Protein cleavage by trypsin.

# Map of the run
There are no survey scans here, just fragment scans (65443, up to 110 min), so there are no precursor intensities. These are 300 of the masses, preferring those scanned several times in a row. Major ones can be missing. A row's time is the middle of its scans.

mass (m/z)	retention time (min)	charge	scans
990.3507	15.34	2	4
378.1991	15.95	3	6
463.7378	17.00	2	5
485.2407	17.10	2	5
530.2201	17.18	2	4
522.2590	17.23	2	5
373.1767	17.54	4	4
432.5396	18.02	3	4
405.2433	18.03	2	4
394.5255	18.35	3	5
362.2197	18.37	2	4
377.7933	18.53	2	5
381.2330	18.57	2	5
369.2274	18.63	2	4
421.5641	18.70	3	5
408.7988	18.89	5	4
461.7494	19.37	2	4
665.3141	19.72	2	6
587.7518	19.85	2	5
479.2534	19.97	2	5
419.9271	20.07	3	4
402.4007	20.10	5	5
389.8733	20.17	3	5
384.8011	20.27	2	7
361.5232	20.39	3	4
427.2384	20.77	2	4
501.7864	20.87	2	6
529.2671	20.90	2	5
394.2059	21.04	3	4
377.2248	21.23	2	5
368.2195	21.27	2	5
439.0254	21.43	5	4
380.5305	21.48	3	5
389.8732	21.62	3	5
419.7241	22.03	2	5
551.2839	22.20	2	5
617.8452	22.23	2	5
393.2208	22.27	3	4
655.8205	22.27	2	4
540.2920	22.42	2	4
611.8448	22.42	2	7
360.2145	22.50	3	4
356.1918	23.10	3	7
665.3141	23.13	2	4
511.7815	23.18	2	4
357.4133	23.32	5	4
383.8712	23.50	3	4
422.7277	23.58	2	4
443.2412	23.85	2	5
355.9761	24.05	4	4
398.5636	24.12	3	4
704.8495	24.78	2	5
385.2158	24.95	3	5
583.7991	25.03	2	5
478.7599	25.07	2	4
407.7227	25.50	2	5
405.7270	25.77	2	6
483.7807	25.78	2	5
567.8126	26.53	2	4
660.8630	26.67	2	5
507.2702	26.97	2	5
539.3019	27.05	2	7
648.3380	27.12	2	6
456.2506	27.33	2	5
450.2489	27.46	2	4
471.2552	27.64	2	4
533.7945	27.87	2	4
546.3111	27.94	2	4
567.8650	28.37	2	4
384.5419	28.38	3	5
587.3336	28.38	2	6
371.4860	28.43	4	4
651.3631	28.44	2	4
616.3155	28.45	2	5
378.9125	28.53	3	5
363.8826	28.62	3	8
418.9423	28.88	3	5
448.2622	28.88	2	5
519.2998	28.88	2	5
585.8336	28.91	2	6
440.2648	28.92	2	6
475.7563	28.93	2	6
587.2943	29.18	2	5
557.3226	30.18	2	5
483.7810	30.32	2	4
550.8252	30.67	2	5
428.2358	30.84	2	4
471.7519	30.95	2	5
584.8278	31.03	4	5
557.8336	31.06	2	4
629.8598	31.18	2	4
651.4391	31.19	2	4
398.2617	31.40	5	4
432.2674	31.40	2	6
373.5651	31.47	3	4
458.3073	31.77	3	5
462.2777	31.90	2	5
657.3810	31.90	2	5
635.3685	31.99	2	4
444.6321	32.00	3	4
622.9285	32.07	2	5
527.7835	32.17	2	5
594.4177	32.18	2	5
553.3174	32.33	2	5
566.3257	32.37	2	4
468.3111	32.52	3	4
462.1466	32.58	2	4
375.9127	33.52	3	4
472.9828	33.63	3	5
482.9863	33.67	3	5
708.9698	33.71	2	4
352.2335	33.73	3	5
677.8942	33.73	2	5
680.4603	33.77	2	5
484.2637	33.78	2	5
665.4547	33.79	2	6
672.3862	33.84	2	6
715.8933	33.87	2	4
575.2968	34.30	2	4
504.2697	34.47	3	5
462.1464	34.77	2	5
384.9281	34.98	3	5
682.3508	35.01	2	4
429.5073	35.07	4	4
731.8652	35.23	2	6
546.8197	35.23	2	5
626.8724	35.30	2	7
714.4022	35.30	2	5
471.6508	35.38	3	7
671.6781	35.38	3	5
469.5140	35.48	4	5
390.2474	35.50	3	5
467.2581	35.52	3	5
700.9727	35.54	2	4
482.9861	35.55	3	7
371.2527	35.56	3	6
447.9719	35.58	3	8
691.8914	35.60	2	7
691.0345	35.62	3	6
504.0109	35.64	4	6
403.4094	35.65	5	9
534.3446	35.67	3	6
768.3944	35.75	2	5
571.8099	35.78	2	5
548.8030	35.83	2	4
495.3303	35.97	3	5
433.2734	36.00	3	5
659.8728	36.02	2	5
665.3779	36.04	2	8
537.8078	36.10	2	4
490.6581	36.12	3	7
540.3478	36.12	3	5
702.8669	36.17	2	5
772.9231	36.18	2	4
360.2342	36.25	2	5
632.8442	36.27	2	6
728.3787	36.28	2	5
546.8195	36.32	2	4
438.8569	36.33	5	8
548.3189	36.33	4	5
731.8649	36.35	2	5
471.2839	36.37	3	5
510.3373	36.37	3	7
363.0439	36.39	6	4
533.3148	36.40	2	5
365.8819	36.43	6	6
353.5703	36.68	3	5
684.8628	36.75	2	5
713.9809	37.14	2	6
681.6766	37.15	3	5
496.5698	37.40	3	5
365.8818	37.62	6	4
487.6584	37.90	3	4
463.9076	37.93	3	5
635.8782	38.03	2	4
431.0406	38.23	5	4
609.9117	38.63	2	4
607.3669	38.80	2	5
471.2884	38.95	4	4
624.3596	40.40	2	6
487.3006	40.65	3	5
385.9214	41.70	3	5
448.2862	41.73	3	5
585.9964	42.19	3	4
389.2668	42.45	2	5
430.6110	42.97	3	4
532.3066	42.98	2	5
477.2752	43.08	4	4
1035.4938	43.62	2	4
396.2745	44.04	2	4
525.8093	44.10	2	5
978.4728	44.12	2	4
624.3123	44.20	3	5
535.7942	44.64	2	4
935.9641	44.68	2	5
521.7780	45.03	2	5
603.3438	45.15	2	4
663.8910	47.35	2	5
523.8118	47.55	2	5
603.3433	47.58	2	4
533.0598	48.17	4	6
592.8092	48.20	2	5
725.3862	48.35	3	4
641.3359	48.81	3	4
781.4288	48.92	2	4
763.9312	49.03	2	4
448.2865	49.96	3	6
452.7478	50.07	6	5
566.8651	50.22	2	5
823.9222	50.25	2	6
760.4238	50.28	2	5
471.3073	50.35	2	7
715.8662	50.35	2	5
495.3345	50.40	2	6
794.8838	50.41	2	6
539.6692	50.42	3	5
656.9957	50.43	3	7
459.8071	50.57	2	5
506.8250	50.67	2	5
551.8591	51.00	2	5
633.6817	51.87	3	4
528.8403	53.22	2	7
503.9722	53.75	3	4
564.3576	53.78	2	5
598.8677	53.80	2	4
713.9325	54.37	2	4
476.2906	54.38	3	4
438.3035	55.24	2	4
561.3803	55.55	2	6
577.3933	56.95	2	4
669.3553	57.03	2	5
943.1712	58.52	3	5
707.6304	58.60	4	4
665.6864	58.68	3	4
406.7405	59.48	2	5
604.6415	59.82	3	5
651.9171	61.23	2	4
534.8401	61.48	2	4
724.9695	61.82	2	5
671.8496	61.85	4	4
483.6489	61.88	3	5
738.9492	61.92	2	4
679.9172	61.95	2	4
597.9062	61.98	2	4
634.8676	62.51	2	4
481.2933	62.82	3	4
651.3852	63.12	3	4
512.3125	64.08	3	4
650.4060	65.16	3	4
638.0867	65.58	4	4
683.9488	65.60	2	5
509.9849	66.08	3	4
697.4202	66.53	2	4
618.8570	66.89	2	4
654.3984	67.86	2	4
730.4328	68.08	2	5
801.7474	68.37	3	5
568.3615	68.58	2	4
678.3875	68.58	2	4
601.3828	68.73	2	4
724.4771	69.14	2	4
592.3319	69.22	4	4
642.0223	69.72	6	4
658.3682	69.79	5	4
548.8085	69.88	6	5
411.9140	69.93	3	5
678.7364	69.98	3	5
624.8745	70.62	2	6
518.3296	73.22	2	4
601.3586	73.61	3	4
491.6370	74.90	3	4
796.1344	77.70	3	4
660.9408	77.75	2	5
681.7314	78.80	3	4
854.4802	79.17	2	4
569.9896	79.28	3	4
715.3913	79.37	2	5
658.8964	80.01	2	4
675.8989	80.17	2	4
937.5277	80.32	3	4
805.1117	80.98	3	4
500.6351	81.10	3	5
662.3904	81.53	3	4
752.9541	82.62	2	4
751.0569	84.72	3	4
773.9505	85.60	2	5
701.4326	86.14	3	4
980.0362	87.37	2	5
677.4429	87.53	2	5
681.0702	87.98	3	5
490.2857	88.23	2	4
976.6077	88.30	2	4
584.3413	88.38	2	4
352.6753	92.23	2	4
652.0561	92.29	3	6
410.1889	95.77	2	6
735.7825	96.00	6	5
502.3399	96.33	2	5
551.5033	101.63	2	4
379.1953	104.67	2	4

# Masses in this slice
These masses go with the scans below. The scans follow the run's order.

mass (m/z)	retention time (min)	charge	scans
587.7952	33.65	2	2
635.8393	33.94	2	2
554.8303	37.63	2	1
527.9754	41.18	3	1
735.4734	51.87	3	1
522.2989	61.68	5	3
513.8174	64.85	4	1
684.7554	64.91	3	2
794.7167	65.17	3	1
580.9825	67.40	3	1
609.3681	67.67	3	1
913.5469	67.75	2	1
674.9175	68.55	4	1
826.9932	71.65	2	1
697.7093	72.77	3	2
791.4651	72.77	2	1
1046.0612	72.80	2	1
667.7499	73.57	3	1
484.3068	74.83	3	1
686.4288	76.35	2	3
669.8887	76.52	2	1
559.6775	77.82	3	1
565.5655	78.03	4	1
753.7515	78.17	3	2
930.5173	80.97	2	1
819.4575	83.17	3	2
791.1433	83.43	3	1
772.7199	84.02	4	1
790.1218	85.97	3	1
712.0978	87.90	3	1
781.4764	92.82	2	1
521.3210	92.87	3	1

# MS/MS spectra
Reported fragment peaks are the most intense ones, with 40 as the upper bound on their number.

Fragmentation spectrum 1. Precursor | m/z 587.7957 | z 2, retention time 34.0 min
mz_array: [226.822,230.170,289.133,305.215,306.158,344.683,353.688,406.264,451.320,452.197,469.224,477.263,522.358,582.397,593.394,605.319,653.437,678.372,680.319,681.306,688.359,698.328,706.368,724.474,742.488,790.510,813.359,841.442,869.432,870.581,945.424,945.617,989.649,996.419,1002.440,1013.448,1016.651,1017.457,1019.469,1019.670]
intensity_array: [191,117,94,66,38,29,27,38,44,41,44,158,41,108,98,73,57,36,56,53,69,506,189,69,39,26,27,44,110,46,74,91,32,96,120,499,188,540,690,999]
Peptide: [+304.2071]-GDQTYMR
Conf.: 98%
Ion assignments:
y2-NH3: 289.133
whole tag: 305.215
y2: 306.158
y3-NH3: 452.197
y3: 469.224
b2: 477.263
b3: 605.319
a4: 678.372
y5-H2O: 680.319
y5-NH3: 681.306
b4-H2O: 688.359
y5: 698.328
b4: 706.368
y6: 813.359
a5: 841.442
b5: 869.432

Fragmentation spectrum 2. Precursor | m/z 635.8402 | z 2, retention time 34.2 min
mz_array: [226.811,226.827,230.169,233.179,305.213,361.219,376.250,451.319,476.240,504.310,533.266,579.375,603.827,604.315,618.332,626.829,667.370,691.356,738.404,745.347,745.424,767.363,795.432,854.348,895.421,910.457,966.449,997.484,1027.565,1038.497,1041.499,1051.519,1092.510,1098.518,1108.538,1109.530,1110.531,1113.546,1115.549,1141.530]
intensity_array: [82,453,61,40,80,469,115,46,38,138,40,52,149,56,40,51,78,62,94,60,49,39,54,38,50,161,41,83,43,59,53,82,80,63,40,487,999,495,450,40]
Peptide: [+304.2071]-AQYAGN[+0.9840]SVR
Conf.: 99%
Ion assignments:
whole tag: 305.213
y3: 361.219
b1: 376.250
y4: 476.240
b2: 504.310
y5: 533.266
prec-H2O++: 626.829
b3: 667.370
b4: 738.404
y7: 767.363
b5: 795.432
y8: 895.421
b6: 910.457
b7: 997.484

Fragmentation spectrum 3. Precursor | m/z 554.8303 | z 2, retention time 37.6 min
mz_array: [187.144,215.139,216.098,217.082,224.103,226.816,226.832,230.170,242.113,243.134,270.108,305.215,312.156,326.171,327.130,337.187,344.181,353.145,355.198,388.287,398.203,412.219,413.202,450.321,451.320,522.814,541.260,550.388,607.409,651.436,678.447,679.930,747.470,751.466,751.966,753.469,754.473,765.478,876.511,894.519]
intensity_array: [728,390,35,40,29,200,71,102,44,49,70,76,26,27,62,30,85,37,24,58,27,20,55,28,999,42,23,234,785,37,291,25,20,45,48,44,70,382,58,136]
Peptide: TLESAGVK[+304.2071]
Conf.: 99%
Ion assignments:
a2: 187.144
b2: 215.139
internal-SAG: 216.098
internal-ES: 217.082
internal-LE: 243.134
whole tag: 305.215
b3-H2O: 326.171
b3: 344.181
b4-H2O: 413.202
y1: 451.320
b6-H2O: 541.260
y2: 550.388
y3: 607.409
y4: 678.447
y5-H2O: 747.470
y5: 765.478
y6-H2O: 876.511
y6: 894.519

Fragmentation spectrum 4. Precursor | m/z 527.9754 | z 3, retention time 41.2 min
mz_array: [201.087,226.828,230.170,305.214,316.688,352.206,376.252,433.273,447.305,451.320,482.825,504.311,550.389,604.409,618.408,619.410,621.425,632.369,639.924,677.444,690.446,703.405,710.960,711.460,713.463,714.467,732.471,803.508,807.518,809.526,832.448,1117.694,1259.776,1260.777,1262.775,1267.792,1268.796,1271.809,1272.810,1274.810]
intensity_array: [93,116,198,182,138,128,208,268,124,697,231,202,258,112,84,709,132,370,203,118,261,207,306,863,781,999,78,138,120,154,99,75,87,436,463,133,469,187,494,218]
Peptide: [+304.2071]-QAQAEEAVK[+304.2071]
Conf.: 99%
Ion assignments:
whole tag: 305.214
b1: 433.273
y1: 451.320
b2: 504.311
y2: 550.389
y3: 621.425
b3: 632.369
b4: 703.405
b5: 832.448

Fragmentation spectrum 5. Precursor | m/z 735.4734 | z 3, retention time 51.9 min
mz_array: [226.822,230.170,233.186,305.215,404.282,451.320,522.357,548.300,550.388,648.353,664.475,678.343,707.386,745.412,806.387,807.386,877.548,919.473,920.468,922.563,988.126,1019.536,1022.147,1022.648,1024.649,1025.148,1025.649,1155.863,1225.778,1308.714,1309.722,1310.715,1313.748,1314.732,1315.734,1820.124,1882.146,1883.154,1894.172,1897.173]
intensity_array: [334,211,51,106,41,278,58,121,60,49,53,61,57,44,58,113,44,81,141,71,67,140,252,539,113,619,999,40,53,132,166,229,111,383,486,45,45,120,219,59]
Peptide: [+304.2071]-LK[+304.2071]EAAEK[+304.2071]AK[+304.2071]
Conf.: 90%
Ion assignments:
whole tag: 305.215
y1: 451.320
y2: 522.357
b8++: 877.548
y6: 1225.778

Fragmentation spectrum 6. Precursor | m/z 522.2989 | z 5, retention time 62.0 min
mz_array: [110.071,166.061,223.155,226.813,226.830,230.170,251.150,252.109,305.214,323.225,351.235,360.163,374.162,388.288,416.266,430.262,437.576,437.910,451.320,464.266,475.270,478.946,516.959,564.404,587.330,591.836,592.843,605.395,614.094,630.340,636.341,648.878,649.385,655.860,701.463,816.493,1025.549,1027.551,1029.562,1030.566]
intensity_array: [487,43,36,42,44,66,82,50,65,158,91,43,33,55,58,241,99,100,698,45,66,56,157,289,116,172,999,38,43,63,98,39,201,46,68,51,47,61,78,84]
Peptide: no reliable match

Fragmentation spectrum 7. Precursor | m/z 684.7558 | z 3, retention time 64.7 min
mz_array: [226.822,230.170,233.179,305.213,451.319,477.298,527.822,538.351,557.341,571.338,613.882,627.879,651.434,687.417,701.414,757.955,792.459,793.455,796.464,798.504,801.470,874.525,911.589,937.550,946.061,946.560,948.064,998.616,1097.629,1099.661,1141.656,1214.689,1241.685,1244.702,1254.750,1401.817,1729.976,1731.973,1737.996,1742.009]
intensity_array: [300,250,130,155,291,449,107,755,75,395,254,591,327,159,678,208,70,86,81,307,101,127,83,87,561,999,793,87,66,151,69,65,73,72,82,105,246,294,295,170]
Peptide: [+304.2071]-TK[+304.2071]DTSLFISK[+304.2071]
Conf.: 99%
Ion assignments:
whole tag: 305.213
y1: 451.319
b3++: 477.298
b4++: 527.822
y2: 538.351
b5++: 571.338
b6++: 627.879
y3: 651.434
b7++: 701.414
b8++: 757.955
b9-H2O++: 792.459
y4: 798.504
b9++: 801.470
y5: 911.589
y6: 998.616
y7: 1099.661
y8: 1214.689
b6: 1254.750
b7: 1401.817

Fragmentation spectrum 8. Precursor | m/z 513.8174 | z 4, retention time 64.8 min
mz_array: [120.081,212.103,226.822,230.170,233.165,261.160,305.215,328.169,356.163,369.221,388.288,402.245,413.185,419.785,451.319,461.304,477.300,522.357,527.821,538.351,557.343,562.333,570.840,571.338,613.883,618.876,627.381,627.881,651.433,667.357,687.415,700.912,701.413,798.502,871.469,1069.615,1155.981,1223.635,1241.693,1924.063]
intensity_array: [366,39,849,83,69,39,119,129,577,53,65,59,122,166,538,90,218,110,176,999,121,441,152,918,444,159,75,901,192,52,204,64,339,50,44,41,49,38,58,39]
Same neutral mass as scan 7, at another charge and at about the same time. Shared peaks include scan 7's b4++, b5++, b6++, b7++, y1, y2, y3 and y4.
Peptide: [+304.2071]-TK[+304.2071]DTSLFISK[+304.2071]
Conf.: 99%
Ion assignments:
imm F: 120.081
internal-LF-CO: 233.165
internal-LF: 261.160
whole tag: 305.215
b2++: 419.785
y1: 451.319
b3++: 477.300
b4++: 527.821
y2: 538.351
b5-H2O++: 562.333
b5++: 571.338
b6-H2O++: 618.876
b6++: 627.881
y3: 651.433
b7++: 701.413
y4: 798.502

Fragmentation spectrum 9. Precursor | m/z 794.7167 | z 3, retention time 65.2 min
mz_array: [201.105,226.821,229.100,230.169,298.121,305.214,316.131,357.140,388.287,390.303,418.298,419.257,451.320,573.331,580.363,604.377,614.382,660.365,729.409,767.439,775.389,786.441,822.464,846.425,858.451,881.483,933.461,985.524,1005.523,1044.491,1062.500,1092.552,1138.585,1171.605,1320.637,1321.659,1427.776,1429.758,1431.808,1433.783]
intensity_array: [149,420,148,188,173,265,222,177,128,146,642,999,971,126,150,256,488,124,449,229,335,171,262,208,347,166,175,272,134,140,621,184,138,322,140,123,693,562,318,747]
Peptide: [+304.2071]-NPGSDASEPMSFEDYK[+304.2071]
Conf.: 75%
Lower-ranked matches: [+304.2071]-NPGSDASEPMSFDEYK[+304.2071], 20%
Ion assignments (best match):
internal-PM-CO: 201.105
internal-PM: 229.100
internal-PMS-H2O: 298.121
whole tag: 305.214
internal-PMS: 316.131
internal-PGSD: 357.140
b1: 419.257
y1: 451.320
b3: 573.331
y2: 614.382
b4: 660.365
y3: 729.409
b5: 775.389
b6: 846.425
y4: 858.451
b7: 933.461
y5: 1005.523
b8-H2O: 1044.491
b8: 1062.500
y6: 1092.552
y8: 1320.637

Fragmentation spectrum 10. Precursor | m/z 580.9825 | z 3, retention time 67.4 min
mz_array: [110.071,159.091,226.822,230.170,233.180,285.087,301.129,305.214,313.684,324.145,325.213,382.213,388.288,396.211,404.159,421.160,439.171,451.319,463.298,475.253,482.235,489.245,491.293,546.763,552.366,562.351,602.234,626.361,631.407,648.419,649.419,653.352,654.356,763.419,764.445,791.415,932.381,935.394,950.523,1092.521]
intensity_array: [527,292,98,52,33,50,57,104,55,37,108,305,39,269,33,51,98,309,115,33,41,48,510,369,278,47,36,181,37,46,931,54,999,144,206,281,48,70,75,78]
Peptide: [+304.2071]-WYHWDPTK[+304.2071]
Conf.: 99%
Ion assignments:
imm H: 110.071
imm W: 159.091
internal-YH: 301.129
whole tag: 305.214
internal-HW: 324.145
y3++: 325.213
b3++: 396.211
internal-HWD: 439.171
y1: 451.319
a1: 463.298
b4++: 489.245
b1: 491.293
b5++: 546.763
y2: 552.366
internal-YHWD: 602.234
a2: 626.361
y3-H2O: 631.407
y3: 649.419
b2: 654.356
a3: 763.419
y4: 764.445
b3: 791.415
y5: 950.523
b5: 1092.521

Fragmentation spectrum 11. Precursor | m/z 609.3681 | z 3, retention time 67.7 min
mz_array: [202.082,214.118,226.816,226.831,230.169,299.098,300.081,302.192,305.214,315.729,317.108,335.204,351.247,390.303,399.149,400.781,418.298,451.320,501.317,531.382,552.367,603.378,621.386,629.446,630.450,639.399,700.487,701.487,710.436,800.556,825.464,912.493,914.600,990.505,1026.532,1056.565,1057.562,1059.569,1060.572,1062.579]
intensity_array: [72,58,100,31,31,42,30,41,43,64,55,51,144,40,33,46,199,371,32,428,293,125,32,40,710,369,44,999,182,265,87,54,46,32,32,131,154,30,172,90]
Peptide: [+304.2071]-LIVAVNSDASTK[+304.2071]
Conf.: 99%
Ion assignments:
internal-NS: 202.082
internal-VN: 214.118
internal-NSD-H2O: 299.098
whole tag: 305.214
internal-NSD: 317.108
a1: 390.303
b1: 418.298
y1: 451.320
b2: 531.382
y2: 552.367
y3-H2O: 621.386
b3: 630.450
y3: 639.399
b4: 701.487
y4: 710.436
b5: 800.556
y5: 825.464
y6: 912.493
b6: 914.600
y7: 1026.532

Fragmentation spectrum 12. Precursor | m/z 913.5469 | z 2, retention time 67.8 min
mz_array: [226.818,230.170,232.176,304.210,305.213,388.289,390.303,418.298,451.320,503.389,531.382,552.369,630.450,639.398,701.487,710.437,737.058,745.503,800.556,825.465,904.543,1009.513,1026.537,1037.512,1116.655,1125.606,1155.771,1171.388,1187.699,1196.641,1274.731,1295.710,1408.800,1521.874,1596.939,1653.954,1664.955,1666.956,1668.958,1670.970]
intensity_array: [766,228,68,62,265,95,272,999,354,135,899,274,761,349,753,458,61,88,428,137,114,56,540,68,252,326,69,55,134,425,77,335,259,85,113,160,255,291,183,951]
Same neutral mass as scan 11, in a different charge state and at about the same time. The peaks in common include scan 11's b4, b5, y1, y2, y3, y4, y5 and y7.
Peptide: [+304.2071]-LIVAVNSDASTK[+304.2071]
Conf.: 99%
Ion assignments:
whole tag: 305.213
a1: 390.303
b1: 418.298
y1: 451.320
a2: 503.389
b2: 531.382
y2: 552.369
b3: 630.450
y3: 639.398
b4: 701.487
y4: 710.437
b5: 800.556
y5: 825.465
prec-H2O++: 904.543
y7-NH3: 1009.513
y7: 1026.537
b8: 1116.655
y8: 1125.606
b9: 1187.699
y9: 1196.641
b10: 1274.731
y10: 1295.710
y11: 1408.800

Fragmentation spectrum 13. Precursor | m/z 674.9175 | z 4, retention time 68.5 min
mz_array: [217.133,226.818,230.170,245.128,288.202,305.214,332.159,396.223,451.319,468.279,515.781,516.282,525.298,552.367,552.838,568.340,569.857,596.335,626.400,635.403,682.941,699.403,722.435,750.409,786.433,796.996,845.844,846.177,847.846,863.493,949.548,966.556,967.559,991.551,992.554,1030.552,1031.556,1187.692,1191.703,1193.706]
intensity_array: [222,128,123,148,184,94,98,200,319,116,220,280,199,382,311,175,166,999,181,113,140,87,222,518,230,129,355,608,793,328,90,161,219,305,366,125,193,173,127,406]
Peptide: [+304.2071]-TGK[+304.2071]TAAILLDTK[+304.2071]GPEIR
Conf.: 90%
Ion assignments:
y2: 288.202
whole tag: 305.214
y7++: 552.838
b6++: 569.857
b7++: 626.400
b8++: 682.941
b10++: 796.996
Likely co-fragmented peptide: [+304.2071]-YGAPGLQPFSM[+15.9949]TK[+304.2071], charge 3, m/z 674.37; its peaks: y1 451.319, b2 525.298, y2 552.367, b3 596.335, y3 699.403, b5 750.409, y4 786.433, b6 863.493, b7 991.551, y6 1030.552

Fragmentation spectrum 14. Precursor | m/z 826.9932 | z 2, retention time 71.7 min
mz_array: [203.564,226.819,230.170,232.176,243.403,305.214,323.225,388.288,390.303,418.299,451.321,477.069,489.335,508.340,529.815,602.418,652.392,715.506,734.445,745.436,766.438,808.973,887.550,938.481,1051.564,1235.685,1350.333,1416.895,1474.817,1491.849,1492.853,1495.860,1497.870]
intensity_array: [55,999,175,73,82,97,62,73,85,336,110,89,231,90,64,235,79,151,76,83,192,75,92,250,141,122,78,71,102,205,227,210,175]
Peptide: [+304.2071]-LALLGDNGSGK[+304.2071]
Conf.: 99%
Ion assignments:
whole tag: 305.214
a1: 390.303
b1: 418.299
y1: 451.321
b2: 489.335
y2: 508.340
b3: 602.418
y4: 652.392
b4: 715.506
y5: 766.438
b6: 887.550
y7: 938.481
y8: 1051.564
y10: 1235.685

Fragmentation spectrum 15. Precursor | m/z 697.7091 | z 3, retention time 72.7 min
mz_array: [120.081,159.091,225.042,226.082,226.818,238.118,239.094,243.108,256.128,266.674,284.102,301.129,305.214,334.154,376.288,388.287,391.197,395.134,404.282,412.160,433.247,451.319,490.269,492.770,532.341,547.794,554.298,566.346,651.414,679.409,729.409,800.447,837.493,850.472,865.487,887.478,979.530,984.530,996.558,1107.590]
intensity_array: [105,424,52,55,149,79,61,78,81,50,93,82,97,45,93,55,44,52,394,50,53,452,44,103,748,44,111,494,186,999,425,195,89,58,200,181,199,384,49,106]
Peptide: [+304.2071]-VQFWNQPSAYDK[+304.2071]
Conf.: 99%
Ion assignments:
imm F: 120.081
imm W: 159.091
internal-PSA-H2O: 238.118
internal-NQ: 243.108
internal-PSA: 256.128
internal-WN: 301.129
whole tag: 305.214
internal-FW: 334.154
a1: 376.288
b1: 404.282
y1: 451.319
y6++: 492.770
b2: 532.341
y7-H2O++: 547.794
y2: 566.346
a3: 651.414
b3: 679.409
y3: 729.409
y4: 800.447
a4: 837.493
b4: 865.487
y5: 887.478
b5: 979.530
y6: 984.530
b6: 1107.590

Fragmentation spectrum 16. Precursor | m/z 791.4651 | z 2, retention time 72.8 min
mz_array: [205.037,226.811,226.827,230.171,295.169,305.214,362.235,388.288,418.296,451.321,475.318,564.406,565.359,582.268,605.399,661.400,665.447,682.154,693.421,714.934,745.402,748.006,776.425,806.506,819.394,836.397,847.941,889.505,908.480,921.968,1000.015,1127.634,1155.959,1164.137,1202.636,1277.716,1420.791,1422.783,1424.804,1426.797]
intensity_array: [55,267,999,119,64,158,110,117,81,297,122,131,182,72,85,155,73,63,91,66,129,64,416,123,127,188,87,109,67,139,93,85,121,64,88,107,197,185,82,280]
Peptide: [+304.2071]-GLWDLQNK[+304.2071]
Conf.: 99%
Ion assignments:
whole tag: 305.214
b1: 362.235
y1: 451.321
b2: 475.318
y2: 565.359
b3: 661.400
y3: 693.421
b4: 776.425
y4: 806.506
b5: 889.505

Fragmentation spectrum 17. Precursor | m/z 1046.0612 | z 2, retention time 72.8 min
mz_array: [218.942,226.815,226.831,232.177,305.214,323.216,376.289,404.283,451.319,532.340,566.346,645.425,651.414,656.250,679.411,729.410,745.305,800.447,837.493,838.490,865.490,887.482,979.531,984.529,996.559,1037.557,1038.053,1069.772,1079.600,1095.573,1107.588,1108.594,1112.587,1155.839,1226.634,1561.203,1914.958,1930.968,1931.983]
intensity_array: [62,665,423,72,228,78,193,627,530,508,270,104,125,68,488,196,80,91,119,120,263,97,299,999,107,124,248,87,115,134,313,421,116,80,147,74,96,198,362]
The same neutral mass as scan 15, in a different charge state and at about the same time. Recurring here: scan 15's b5, b6, y1, y2, y3, y4, y5 and y6.
Peptide: [+304.2071]-VQFWNQPSAYDK[+304.2071]
Conf.: 99%
Ion assignments:
whole tag: 305.214
a1: 376.289
b1: 404.283
y1: 451.319
b2: 532.340
y2: 566.346
a3: 651.414
b3: 679.411
y3: 729.410
y4: 800.447
a4: 837.493
a4 isotope: 838.490
b4: 865.490
y5: 887.482
b5: 979.531
y6: 984.529
prec-NH3++: 1037.557
prec-NH3++ isotope: 1038.053
a6: 1079.600
y7-NH3: 1095.573
b6: 1107.588
b6 isotope: 1108.594
y7: 1112.587
y8: 1226.634

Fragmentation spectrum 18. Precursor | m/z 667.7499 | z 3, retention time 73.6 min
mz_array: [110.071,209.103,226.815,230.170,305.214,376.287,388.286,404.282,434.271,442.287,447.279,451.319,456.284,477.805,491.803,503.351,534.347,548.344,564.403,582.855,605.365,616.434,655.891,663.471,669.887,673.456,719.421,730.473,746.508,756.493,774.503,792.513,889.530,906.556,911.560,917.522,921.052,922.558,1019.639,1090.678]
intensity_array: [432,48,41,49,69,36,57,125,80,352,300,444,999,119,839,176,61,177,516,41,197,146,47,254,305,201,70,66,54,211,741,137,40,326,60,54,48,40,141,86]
Peptide: [+304.2071]-VVIGTHAINEVLK[+304.2071]
Conf.: 99%
Ion assignments:
imm H: 110.071
internal-HA: 209.103
whole tag: 305.214
a1: 376.287
b1: 404.282
b6-H2O++: 447.279
y1: 451.319
b6++: 456.284
b7++: 491.803
b2: 503.351
b8++: 548.344
y2: 564.403
b9++: 605.365
b3: 616.434
y9-H2O++: 655.891
y3: 663.471
b10++: 669.887
b4: 673.456
b11++: 719.421
a5: 746.508
b5-H2O: 756.493
b5: 774.503
y4: 792.513
y5-NH3: 889.530
y5: 906.556
b6: 911.560
y6: 1019.639
y7: 1090.678

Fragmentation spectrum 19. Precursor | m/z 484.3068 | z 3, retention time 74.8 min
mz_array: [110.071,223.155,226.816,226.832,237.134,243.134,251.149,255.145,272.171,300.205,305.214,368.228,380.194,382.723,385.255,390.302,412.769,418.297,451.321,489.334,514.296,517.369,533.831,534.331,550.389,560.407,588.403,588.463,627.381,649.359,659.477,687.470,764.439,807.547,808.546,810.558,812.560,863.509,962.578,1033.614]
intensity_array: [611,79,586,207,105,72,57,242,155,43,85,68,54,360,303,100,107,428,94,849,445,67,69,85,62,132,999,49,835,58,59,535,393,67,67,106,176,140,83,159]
Peptide: [+304.2071]-LAVVHLELPR
Conf.: 50%
Lower-ranked matches: [+304.2071]-LAVVHLEIPR, 50%
Ion assignments (best match):
imm H: 110.071
internal-HL-CO: 223.155
internal-VH: 237.134
internal-LE: 243.134
internal-HL: 251.149
y2-NH3: 255.145
y2: 272.171
whole tag: 305.214
y3-NH3: 368.228
internal-HLE: 380.194
y6++: 382.723
y3: 385.255
a1: 390.302
b5++: 412.769
b1: 418.297
b2: 489.334
y4: 514.296
b7++: 533.831
b7++ isotope: 534.331
a3: 560.407
b3: 588.403
y5: 627.381
a4: 659.477
b4: 687.470
y6: 764.439
y7: 863.509
y8: 962.578
y9: 1033.614

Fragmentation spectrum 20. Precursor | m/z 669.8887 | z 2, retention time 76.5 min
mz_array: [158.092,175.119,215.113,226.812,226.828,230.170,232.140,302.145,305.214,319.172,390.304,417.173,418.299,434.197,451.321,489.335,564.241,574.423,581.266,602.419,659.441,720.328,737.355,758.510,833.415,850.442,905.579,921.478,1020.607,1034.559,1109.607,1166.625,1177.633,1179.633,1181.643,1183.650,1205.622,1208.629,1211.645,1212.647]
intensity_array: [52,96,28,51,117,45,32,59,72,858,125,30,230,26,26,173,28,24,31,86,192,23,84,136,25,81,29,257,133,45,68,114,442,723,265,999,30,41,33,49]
Peptide: [+304.2071]-IALGVFDSGR
Conf.: 99%
Ion assignments:
y1-NH3: 158.092
y1: 175.119
y2-NH3: 215.113
y2: 232.140
y3-NH3: 302.145
whole tag: 305.214
y3: 319.172
a1: 390.304
y4-NH3: 417.173
b1: 418.299
y4: 434.197
b2: 489.335
y5-NH3: 564.241
a3: 574.423
y5: 581.266
b3: 602.419
b4: 659.441
y7-NH3: 720.328
y7: 737.355
b5: 758.510
y8-NH3: 833.415
y8: 850.442
b6: 905.579
y9: 921.478
b7: 1020.607

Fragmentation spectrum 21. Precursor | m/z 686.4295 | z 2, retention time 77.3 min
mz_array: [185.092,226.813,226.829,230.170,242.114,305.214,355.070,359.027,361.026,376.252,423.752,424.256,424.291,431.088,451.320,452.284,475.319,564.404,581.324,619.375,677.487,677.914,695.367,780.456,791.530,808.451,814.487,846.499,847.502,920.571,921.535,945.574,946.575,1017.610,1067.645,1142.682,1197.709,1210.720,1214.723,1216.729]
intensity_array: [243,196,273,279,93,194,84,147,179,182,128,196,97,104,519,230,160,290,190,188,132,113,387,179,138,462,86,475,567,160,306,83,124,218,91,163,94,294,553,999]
Peptide: [+304.2071]-FEVGALK[+304.2071]
Conf.: 20%
Lower-ranked matches: [+304.2071]-FEVGLAK[+304.2071], 15%
Ion assignments (best match):
whole tag: 305.214
a1: 424.291
y1: 451.320
b1: 452.284
y2: 564.404
b2: 581.324
prec-NH3++: 677.914
a5: 780.456
y5: 791.530
b5: 808.451
y6: 920.571
b6: 921.535

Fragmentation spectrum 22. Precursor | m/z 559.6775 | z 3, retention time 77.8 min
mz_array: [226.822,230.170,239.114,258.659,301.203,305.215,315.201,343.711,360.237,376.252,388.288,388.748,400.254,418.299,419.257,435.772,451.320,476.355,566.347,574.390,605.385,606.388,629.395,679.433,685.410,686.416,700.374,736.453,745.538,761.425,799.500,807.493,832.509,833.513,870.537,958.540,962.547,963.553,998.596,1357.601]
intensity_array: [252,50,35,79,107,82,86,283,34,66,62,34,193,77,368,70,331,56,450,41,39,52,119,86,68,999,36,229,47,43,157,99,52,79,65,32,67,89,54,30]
Peptide: [+304.2071]-NPLGLAAGLDK[+304.2071]
Conf.: 99%
Ion assignments:
whole tag: 305.215
b1: 419.257
y1: 451.320
y2: 566.347
b3: 629.395
y3: 679.433
b4: 686.416
y4: 736.453
b5: 799.500
y5: 807.493
b6: 870.537
b8: 998.596

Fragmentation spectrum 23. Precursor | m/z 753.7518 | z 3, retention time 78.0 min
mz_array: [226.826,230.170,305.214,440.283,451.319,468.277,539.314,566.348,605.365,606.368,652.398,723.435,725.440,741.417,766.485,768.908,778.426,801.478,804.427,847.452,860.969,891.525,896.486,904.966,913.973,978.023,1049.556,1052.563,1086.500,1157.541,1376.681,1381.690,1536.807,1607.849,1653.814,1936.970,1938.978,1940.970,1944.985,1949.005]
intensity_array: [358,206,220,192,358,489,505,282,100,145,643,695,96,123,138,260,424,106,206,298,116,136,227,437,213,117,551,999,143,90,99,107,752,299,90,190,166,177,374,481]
Peptide: [+304.2071]-YAIAPAFTWRPDDK[+304.2071]
Conf.: 99%
Ion assignments:
whole tag: 305.214
a1: 440.283
y1: 451.319
b1: 468.277
b2: 539.314
y2: 566.348
b3: 652.398
b4: 723.435
b10++: 741.417
y10++: 768.908
y4: 778.426
y11++: 804.427
b12++: 847.452
y12++: 860.969
b6: 891.525
y13++: 896.486
b13++: 904.966
y10: 1536.807
y11: 1607.849

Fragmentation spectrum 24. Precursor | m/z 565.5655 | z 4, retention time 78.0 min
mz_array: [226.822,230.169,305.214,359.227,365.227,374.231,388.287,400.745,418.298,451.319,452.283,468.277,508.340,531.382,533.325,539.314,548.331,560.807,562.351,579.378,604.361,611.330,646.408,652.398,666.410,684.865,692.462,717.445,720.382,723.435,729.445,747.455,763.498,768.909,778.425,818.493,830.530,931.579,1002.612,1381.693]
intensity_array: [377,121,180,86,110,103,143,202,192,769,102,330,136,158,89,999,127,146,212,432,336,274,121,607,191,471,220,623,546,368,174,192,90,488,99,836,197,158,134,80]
The same neutral mass as scan 23, in a different charge state and at about the same time. Recurring here: scan 23's b1, b2, b3, b4, y1, y4 and y10++.
Peptide: [+304.2071]-YAIAPAFTWRPDDK[+304.2071]
Conf.: 99%
Ion assignments:
whole tag: 305.214
y1: 451.319
b1: 468.277
b2: 539.314
y2-H2O: 548.331
y6++: 560.807
y7++: 611.330
b3: 652.398
y8++: 684.865
y9++: 720.382
b4: 723.435
y10++: 768.909
y4: 778.425
Likely co-fragmented peptide: [+304.2071]-VEALLQATGGK[+304.2071], charge 3, m/z 565.68; its peaks: y2 508.340, b2 533.325, b3 604.361, y4 666.410, b4 717.445, b5 830.530

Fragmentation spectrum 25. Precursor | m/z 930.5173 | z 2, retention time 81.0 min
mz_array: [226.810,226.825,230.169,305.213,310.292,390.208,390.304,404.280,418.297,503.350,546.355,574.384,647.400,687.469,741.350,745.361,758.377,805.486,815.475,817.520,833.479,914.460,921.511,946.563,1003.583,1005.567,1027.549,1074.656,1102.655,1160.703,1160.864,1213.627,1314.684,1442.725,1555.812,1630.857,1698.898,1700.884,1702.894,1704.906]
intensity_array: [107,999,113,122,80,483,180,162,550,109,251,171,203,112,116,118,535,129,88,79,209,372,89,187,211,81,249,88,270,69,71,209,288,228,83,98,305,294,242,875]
Peptide: [+304.2071]-LQTWIGVPGVDQSR
Conf.: 99%
Ion assignments:
whole tag: 305.213
y3: 390.208
a1: 390.304
b1: 418.297
b2: 546.355
b3: 647.400
y7-NH3: 741.350
y7: 758.377
a4: 805.486
b4-H2O: 815.475
b4: 833.479
y9: 914.460
prec-H2O++: 921.511
b5: 946.563
b6: 1003.583
y10: 1027.549
a7: 1074.656
b7: 1102.655
y11: 1213.627
y12: 1314.684
y13: 1442.725

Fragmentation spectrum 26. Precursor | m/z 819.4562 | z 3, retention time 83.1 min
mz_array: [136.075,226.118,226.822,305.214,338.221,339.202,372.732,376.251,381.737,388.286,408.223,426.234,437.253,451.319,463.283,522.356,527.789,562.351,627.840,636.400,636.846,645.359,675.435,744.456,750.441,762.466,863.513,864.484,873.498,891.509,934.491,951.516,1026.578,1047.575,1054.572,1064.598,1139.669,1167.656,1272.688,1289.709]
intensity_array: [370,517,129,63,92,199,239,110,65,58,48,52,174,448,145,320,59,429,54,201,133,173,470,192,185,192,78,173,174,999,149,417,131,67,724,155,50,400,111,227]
Peptide: [+304.2071]-ASVLSEYLPQISNNNAK[+304.2071]
Conf.: 99%
Ion assignments:
imm Y: 136.075
internal-PQ: 226.118
whole tag: 305.214
internal-LPQ: 339.202
b1: 376.251
internal-PQIS: 426.234
y1: 451.319
b2: 463.283
y2: 522.356
b3: 562.351
y3: 636.400
y9-NH3++: 636.846
y9++: 645.359
b4: 675.435
b5-H2O: 744.456
y4: 750.441
b5: 762.466
a6: 863.513
y5: 864.484
b6-H2O: 873.498
b6: 891.509
y6-NH3: 934.491
y6: 951.516
a7: 1026.578
y7-NH3: 1047.575
b7: 1054.572
y7: 1064.598
a8: 1139.669
b8: 1167.656
y9-NH3: 1272.688
y9: 1289.709

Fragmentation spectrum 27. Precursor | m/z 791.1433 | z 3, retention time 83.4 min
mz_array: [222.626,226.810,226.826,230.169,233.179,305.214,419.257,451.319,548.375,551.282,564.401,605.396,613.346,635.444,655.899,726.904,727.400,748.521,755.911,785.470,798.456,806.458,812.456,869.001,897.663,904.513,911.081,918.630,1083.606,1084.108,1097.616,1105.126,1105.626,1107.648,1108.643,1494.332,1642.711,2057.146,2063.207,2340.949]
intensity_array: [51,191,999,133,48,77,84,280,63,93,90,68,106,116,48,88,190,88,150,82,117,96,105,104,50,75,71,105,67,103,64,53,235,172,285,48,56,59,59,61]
Peptide: [+304.2071]-MDK[+304.2071]NQLDGLLALK[+304.2071]
Conf.: 99%
Ion assignments:
whole tag: 305.214
y1: 451.319
b2: 551.282
y2: 564.401
b5++: 613.346
y3: 635.444
b7++: 727.400
y4: 748.521
b8++: 755.911
prec-NH3+++: 785.470
b9++: 812.456
b10++: 869.001
b11++: 904.513
y11++: 911.081
y6: 918.630
b4: 1097.616

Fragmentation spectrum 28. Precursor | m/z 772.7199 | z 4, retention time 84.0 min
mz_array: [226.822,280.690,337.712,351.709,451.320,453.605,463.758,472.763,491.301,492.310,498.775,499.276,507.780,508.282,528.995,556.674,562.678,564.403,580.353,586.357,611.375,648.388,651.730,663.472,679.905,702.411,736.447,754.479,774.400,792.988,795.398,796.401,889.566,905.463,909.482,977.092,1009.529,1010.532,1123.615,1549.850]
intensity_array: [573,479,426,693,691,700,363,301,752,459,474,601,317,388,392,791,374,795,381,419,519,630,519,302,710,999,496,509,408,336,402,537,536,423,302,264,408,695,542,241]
Peptide: [+304.2071]-VK[+304.2071]VNGDHLITALTIDPEVLK[+304.2071]
Conf.: 99%
Ion assignments:
y1: 451.320
b7+++: 453.605
b8+++: 491.301
b9+++: 528.995
b10+++: 562.678
y2: 564.403
b11+++: 586.357
b6++: 611.375
y3: 663.472
b7++: 679.905
b8++: 736.447
b9++: 792.988
y5: 889.566
b13-H2O++: 977.092

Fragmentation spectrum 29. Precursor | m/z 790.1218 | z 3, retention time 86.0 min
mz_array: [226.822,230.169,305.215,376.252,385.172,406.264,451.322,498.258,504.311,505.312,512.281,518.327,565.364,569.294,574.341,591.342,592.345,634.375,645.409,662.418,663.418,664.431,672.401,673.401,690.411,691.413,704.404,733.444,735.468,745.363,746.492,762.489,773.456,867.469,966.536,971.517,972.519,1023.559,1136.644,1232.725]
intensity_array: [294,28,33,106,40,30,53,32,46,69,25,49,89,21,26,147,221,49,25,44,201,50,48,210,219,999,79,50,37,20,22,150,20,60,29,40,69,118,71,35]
Peptide: [+304.2071]-NVWYVGIPSAELAVNK[+304.2071]
Conf.: 50%
Lower-ranked matches: [+304.2071]-NVWYVGLPSAELAVNK[+304.2071], 50%
Ion assignments (best match):
whole tag: 305.215
internal-PSAE: 385.172
y1: 451.322
internal-PSAEL: 498.258
b2: 518.327
y2: 565.364
internal-PSAELA: 569.294
y3: 664.431
y10++: 673.401
b3: 704.404
y4: 735.468
b4: 867.469
b5: 966.536
b6: 1023.559
b7: 1136.644
y9: 1232.725

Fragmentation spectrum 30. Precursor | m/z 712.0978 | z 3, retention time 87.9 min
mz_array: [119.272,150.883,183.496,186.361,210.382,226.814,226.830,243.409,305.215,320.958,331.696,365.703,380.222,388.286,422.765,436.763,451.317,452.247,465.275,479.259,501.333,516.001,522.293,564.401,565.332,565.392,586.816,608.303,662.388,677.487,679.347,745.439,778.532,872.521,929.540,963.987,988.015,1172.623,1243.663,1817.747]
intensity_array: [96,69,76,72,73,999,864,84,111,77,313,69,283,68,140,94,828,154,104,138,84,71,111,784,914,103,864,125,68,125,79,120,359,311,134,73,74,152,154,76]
Peptide: [+304.2071]-M[+15.9949]LPPLGNEAITLLK[+304.2071]
Conf.: 99%
Ion assignments:
whole tag: 305.215
y1: 451.317
b1: 452.247
internal-PPLGN: 479.259
b2-CH4SO: 501.333
y2: 564.401
b2: 565.332
internal-PPLGNE: 608.303
b3: 662.388
y3: 677.487
y4: 778.532
b5: 872.521
b6: 929.540
b8: 1172.623
b9: 1243.663

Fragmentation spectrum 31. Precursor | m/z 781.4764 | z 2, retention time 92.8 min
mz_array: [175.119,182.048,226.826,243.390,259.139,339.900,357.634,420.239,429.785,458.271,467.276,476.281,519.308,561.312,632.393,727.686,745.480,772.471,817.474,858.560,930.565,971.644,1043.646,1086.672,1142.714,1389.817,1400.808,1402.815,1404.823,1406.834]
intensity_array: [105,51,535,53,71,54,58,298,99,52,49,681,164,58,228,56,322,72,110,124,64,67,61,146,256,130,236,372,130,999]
Peptide: [+304.2071]-DVIILLDSITR
Conf.: 99%
Ion assignments:
y1: 175.119
y2-NH3: 259.139
b1: 420.239
y4-H2O: 458.271
y4: 476.281
b2: 519.308
b3: 632.393
b4: 745.480
prec-H2O++: 772.471
y7: 817.474
b5: 858.560
y8: 930.565
b6: 971.644
y9: 1043.646
b7: 1086.672
y10: 1142.714

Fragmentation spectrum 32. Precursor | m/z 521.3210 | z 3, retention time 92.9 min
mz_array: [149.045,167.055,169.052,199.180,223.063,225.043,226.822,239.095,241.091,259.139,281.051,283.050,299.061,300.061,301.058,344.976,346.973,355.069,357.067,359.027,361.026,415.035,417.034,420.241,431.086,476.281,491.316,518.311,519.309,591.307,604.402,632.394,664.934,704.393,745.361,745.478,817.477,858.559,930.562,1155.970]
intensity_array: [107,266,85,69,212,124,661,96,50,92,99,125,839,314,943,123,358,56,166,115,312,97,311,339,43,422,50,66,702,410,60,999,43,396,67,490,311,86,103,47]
The same neutral mass as scan 31, at another charge and at about the same time. The peaks in common include scan 31's b1, b2, b3, b4, b5, y4, y7 and y8.
Peptide: [+304.2071]-DVIILLDSITR
Conf.: 99%
Ion assignments:
y2-NH3: 259.139
b1: 420.241
y4: 476.281
a2: 491.316
b2: 519.309
y5: 591.307
a3: 604.402
b3: 632.394
y6: 704.393
b4: 745.478
y7: 817.477
b5: 858.559
y8: 930.562

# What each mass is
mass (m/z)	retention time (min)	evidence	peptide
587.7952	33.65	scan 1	[+304.2071]-GDQTYMR
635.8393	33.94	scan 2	[+304.2071]-AQYAGN[+0.9840]SVR
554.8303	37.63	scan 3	TLESAGVK[+304.2071]
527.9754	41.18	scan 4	[+304.2071]-QAQAEEAVK[+304.2071]
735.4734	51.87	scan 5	[+304.2071]-LK[+304.2071]EAAEK[+304.2071]AK[+304.2071]
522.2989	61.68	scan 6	unknown
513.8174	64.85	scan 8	[+304.2071]-TK[+304.2071]DTSLFISK[+304.2071]
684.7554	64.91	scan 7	[+304.2071]-TK[+304.2071]DTSLFISK[+304.2071]
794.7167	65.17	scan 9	[+304.2071]-NPGSDASEPMSFEDYK[+304.2071] (uncertain)
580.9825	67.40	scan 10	[+304.2071]-WYHWDPTK[+304.2071]
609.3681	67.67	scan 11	[+304.2071]-LIVAVNSDASTK[+304.2071]
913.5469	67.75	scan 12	[+304.2071]-LIVAVNSDASTK[+304.2071]
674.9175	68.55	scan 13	[+304.2071]-TGK[+304.2071]TAAILLDTK[+304.2071]GPEIR
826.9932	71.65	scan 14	[+304.2071]-LALLGDNGSGK[+304.2071]
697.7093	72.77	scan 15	[+304.2071]-VQFWNQPSAYDK[+304.2071]
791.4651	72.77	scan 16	[+304.2071]-GLWDLQNK[+304.2071]
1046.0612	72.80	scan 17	[+304.2071]-VQFWNQPSAYDK[+304.2071]
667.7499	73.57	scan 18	[+304.2071]-VVIGTHAINEVLK[+304.2071]
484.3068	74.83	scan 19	[+304.2071]-LAVVHLELPR (I or L uncertain)
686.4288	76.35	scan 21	[+304.2071]-FEVGALK[+304.2071] (only a guess)
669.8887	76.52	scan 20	[+304.2071]-IALGVFDSGR
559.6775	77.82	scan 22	[+304.2071]-NPLGLAAGLDK[+304.2071]
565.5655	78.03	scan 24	[+304.2071]-YAIAPAFTWRPDDK[+304.2071]
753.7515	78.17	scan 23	[+304.2071]-YAIAPAFTWRPDDK[+304.2071]
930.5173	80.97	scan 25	[+304.2071]-LQTWIGVPGVDQSR
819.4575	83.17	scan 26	[+304.2071]-ASVLSEYLPQISNNNAK[+304.2071]
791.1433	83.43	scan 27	[+304.2071]-MDK[+304.2071]NQLDGLLALK[+304.2071]
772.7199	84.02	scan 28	[+304.2071]-VK[+304.2071]VNGDHLITALTIDPEVLK[+304.2071]
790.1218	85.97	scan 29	[+304.2071]-NVWYVGIPSAELAVNK[+304.2071] (I or L uncertain)
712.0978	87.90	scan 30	[+304.2071]-M[+15.9949]LPPLGNEAITLLK[+304.2071]
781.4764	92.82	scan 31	[+304.2071]-DVIILLDSITR
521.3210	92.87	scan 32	[+304.2071]-DVIILLDSITR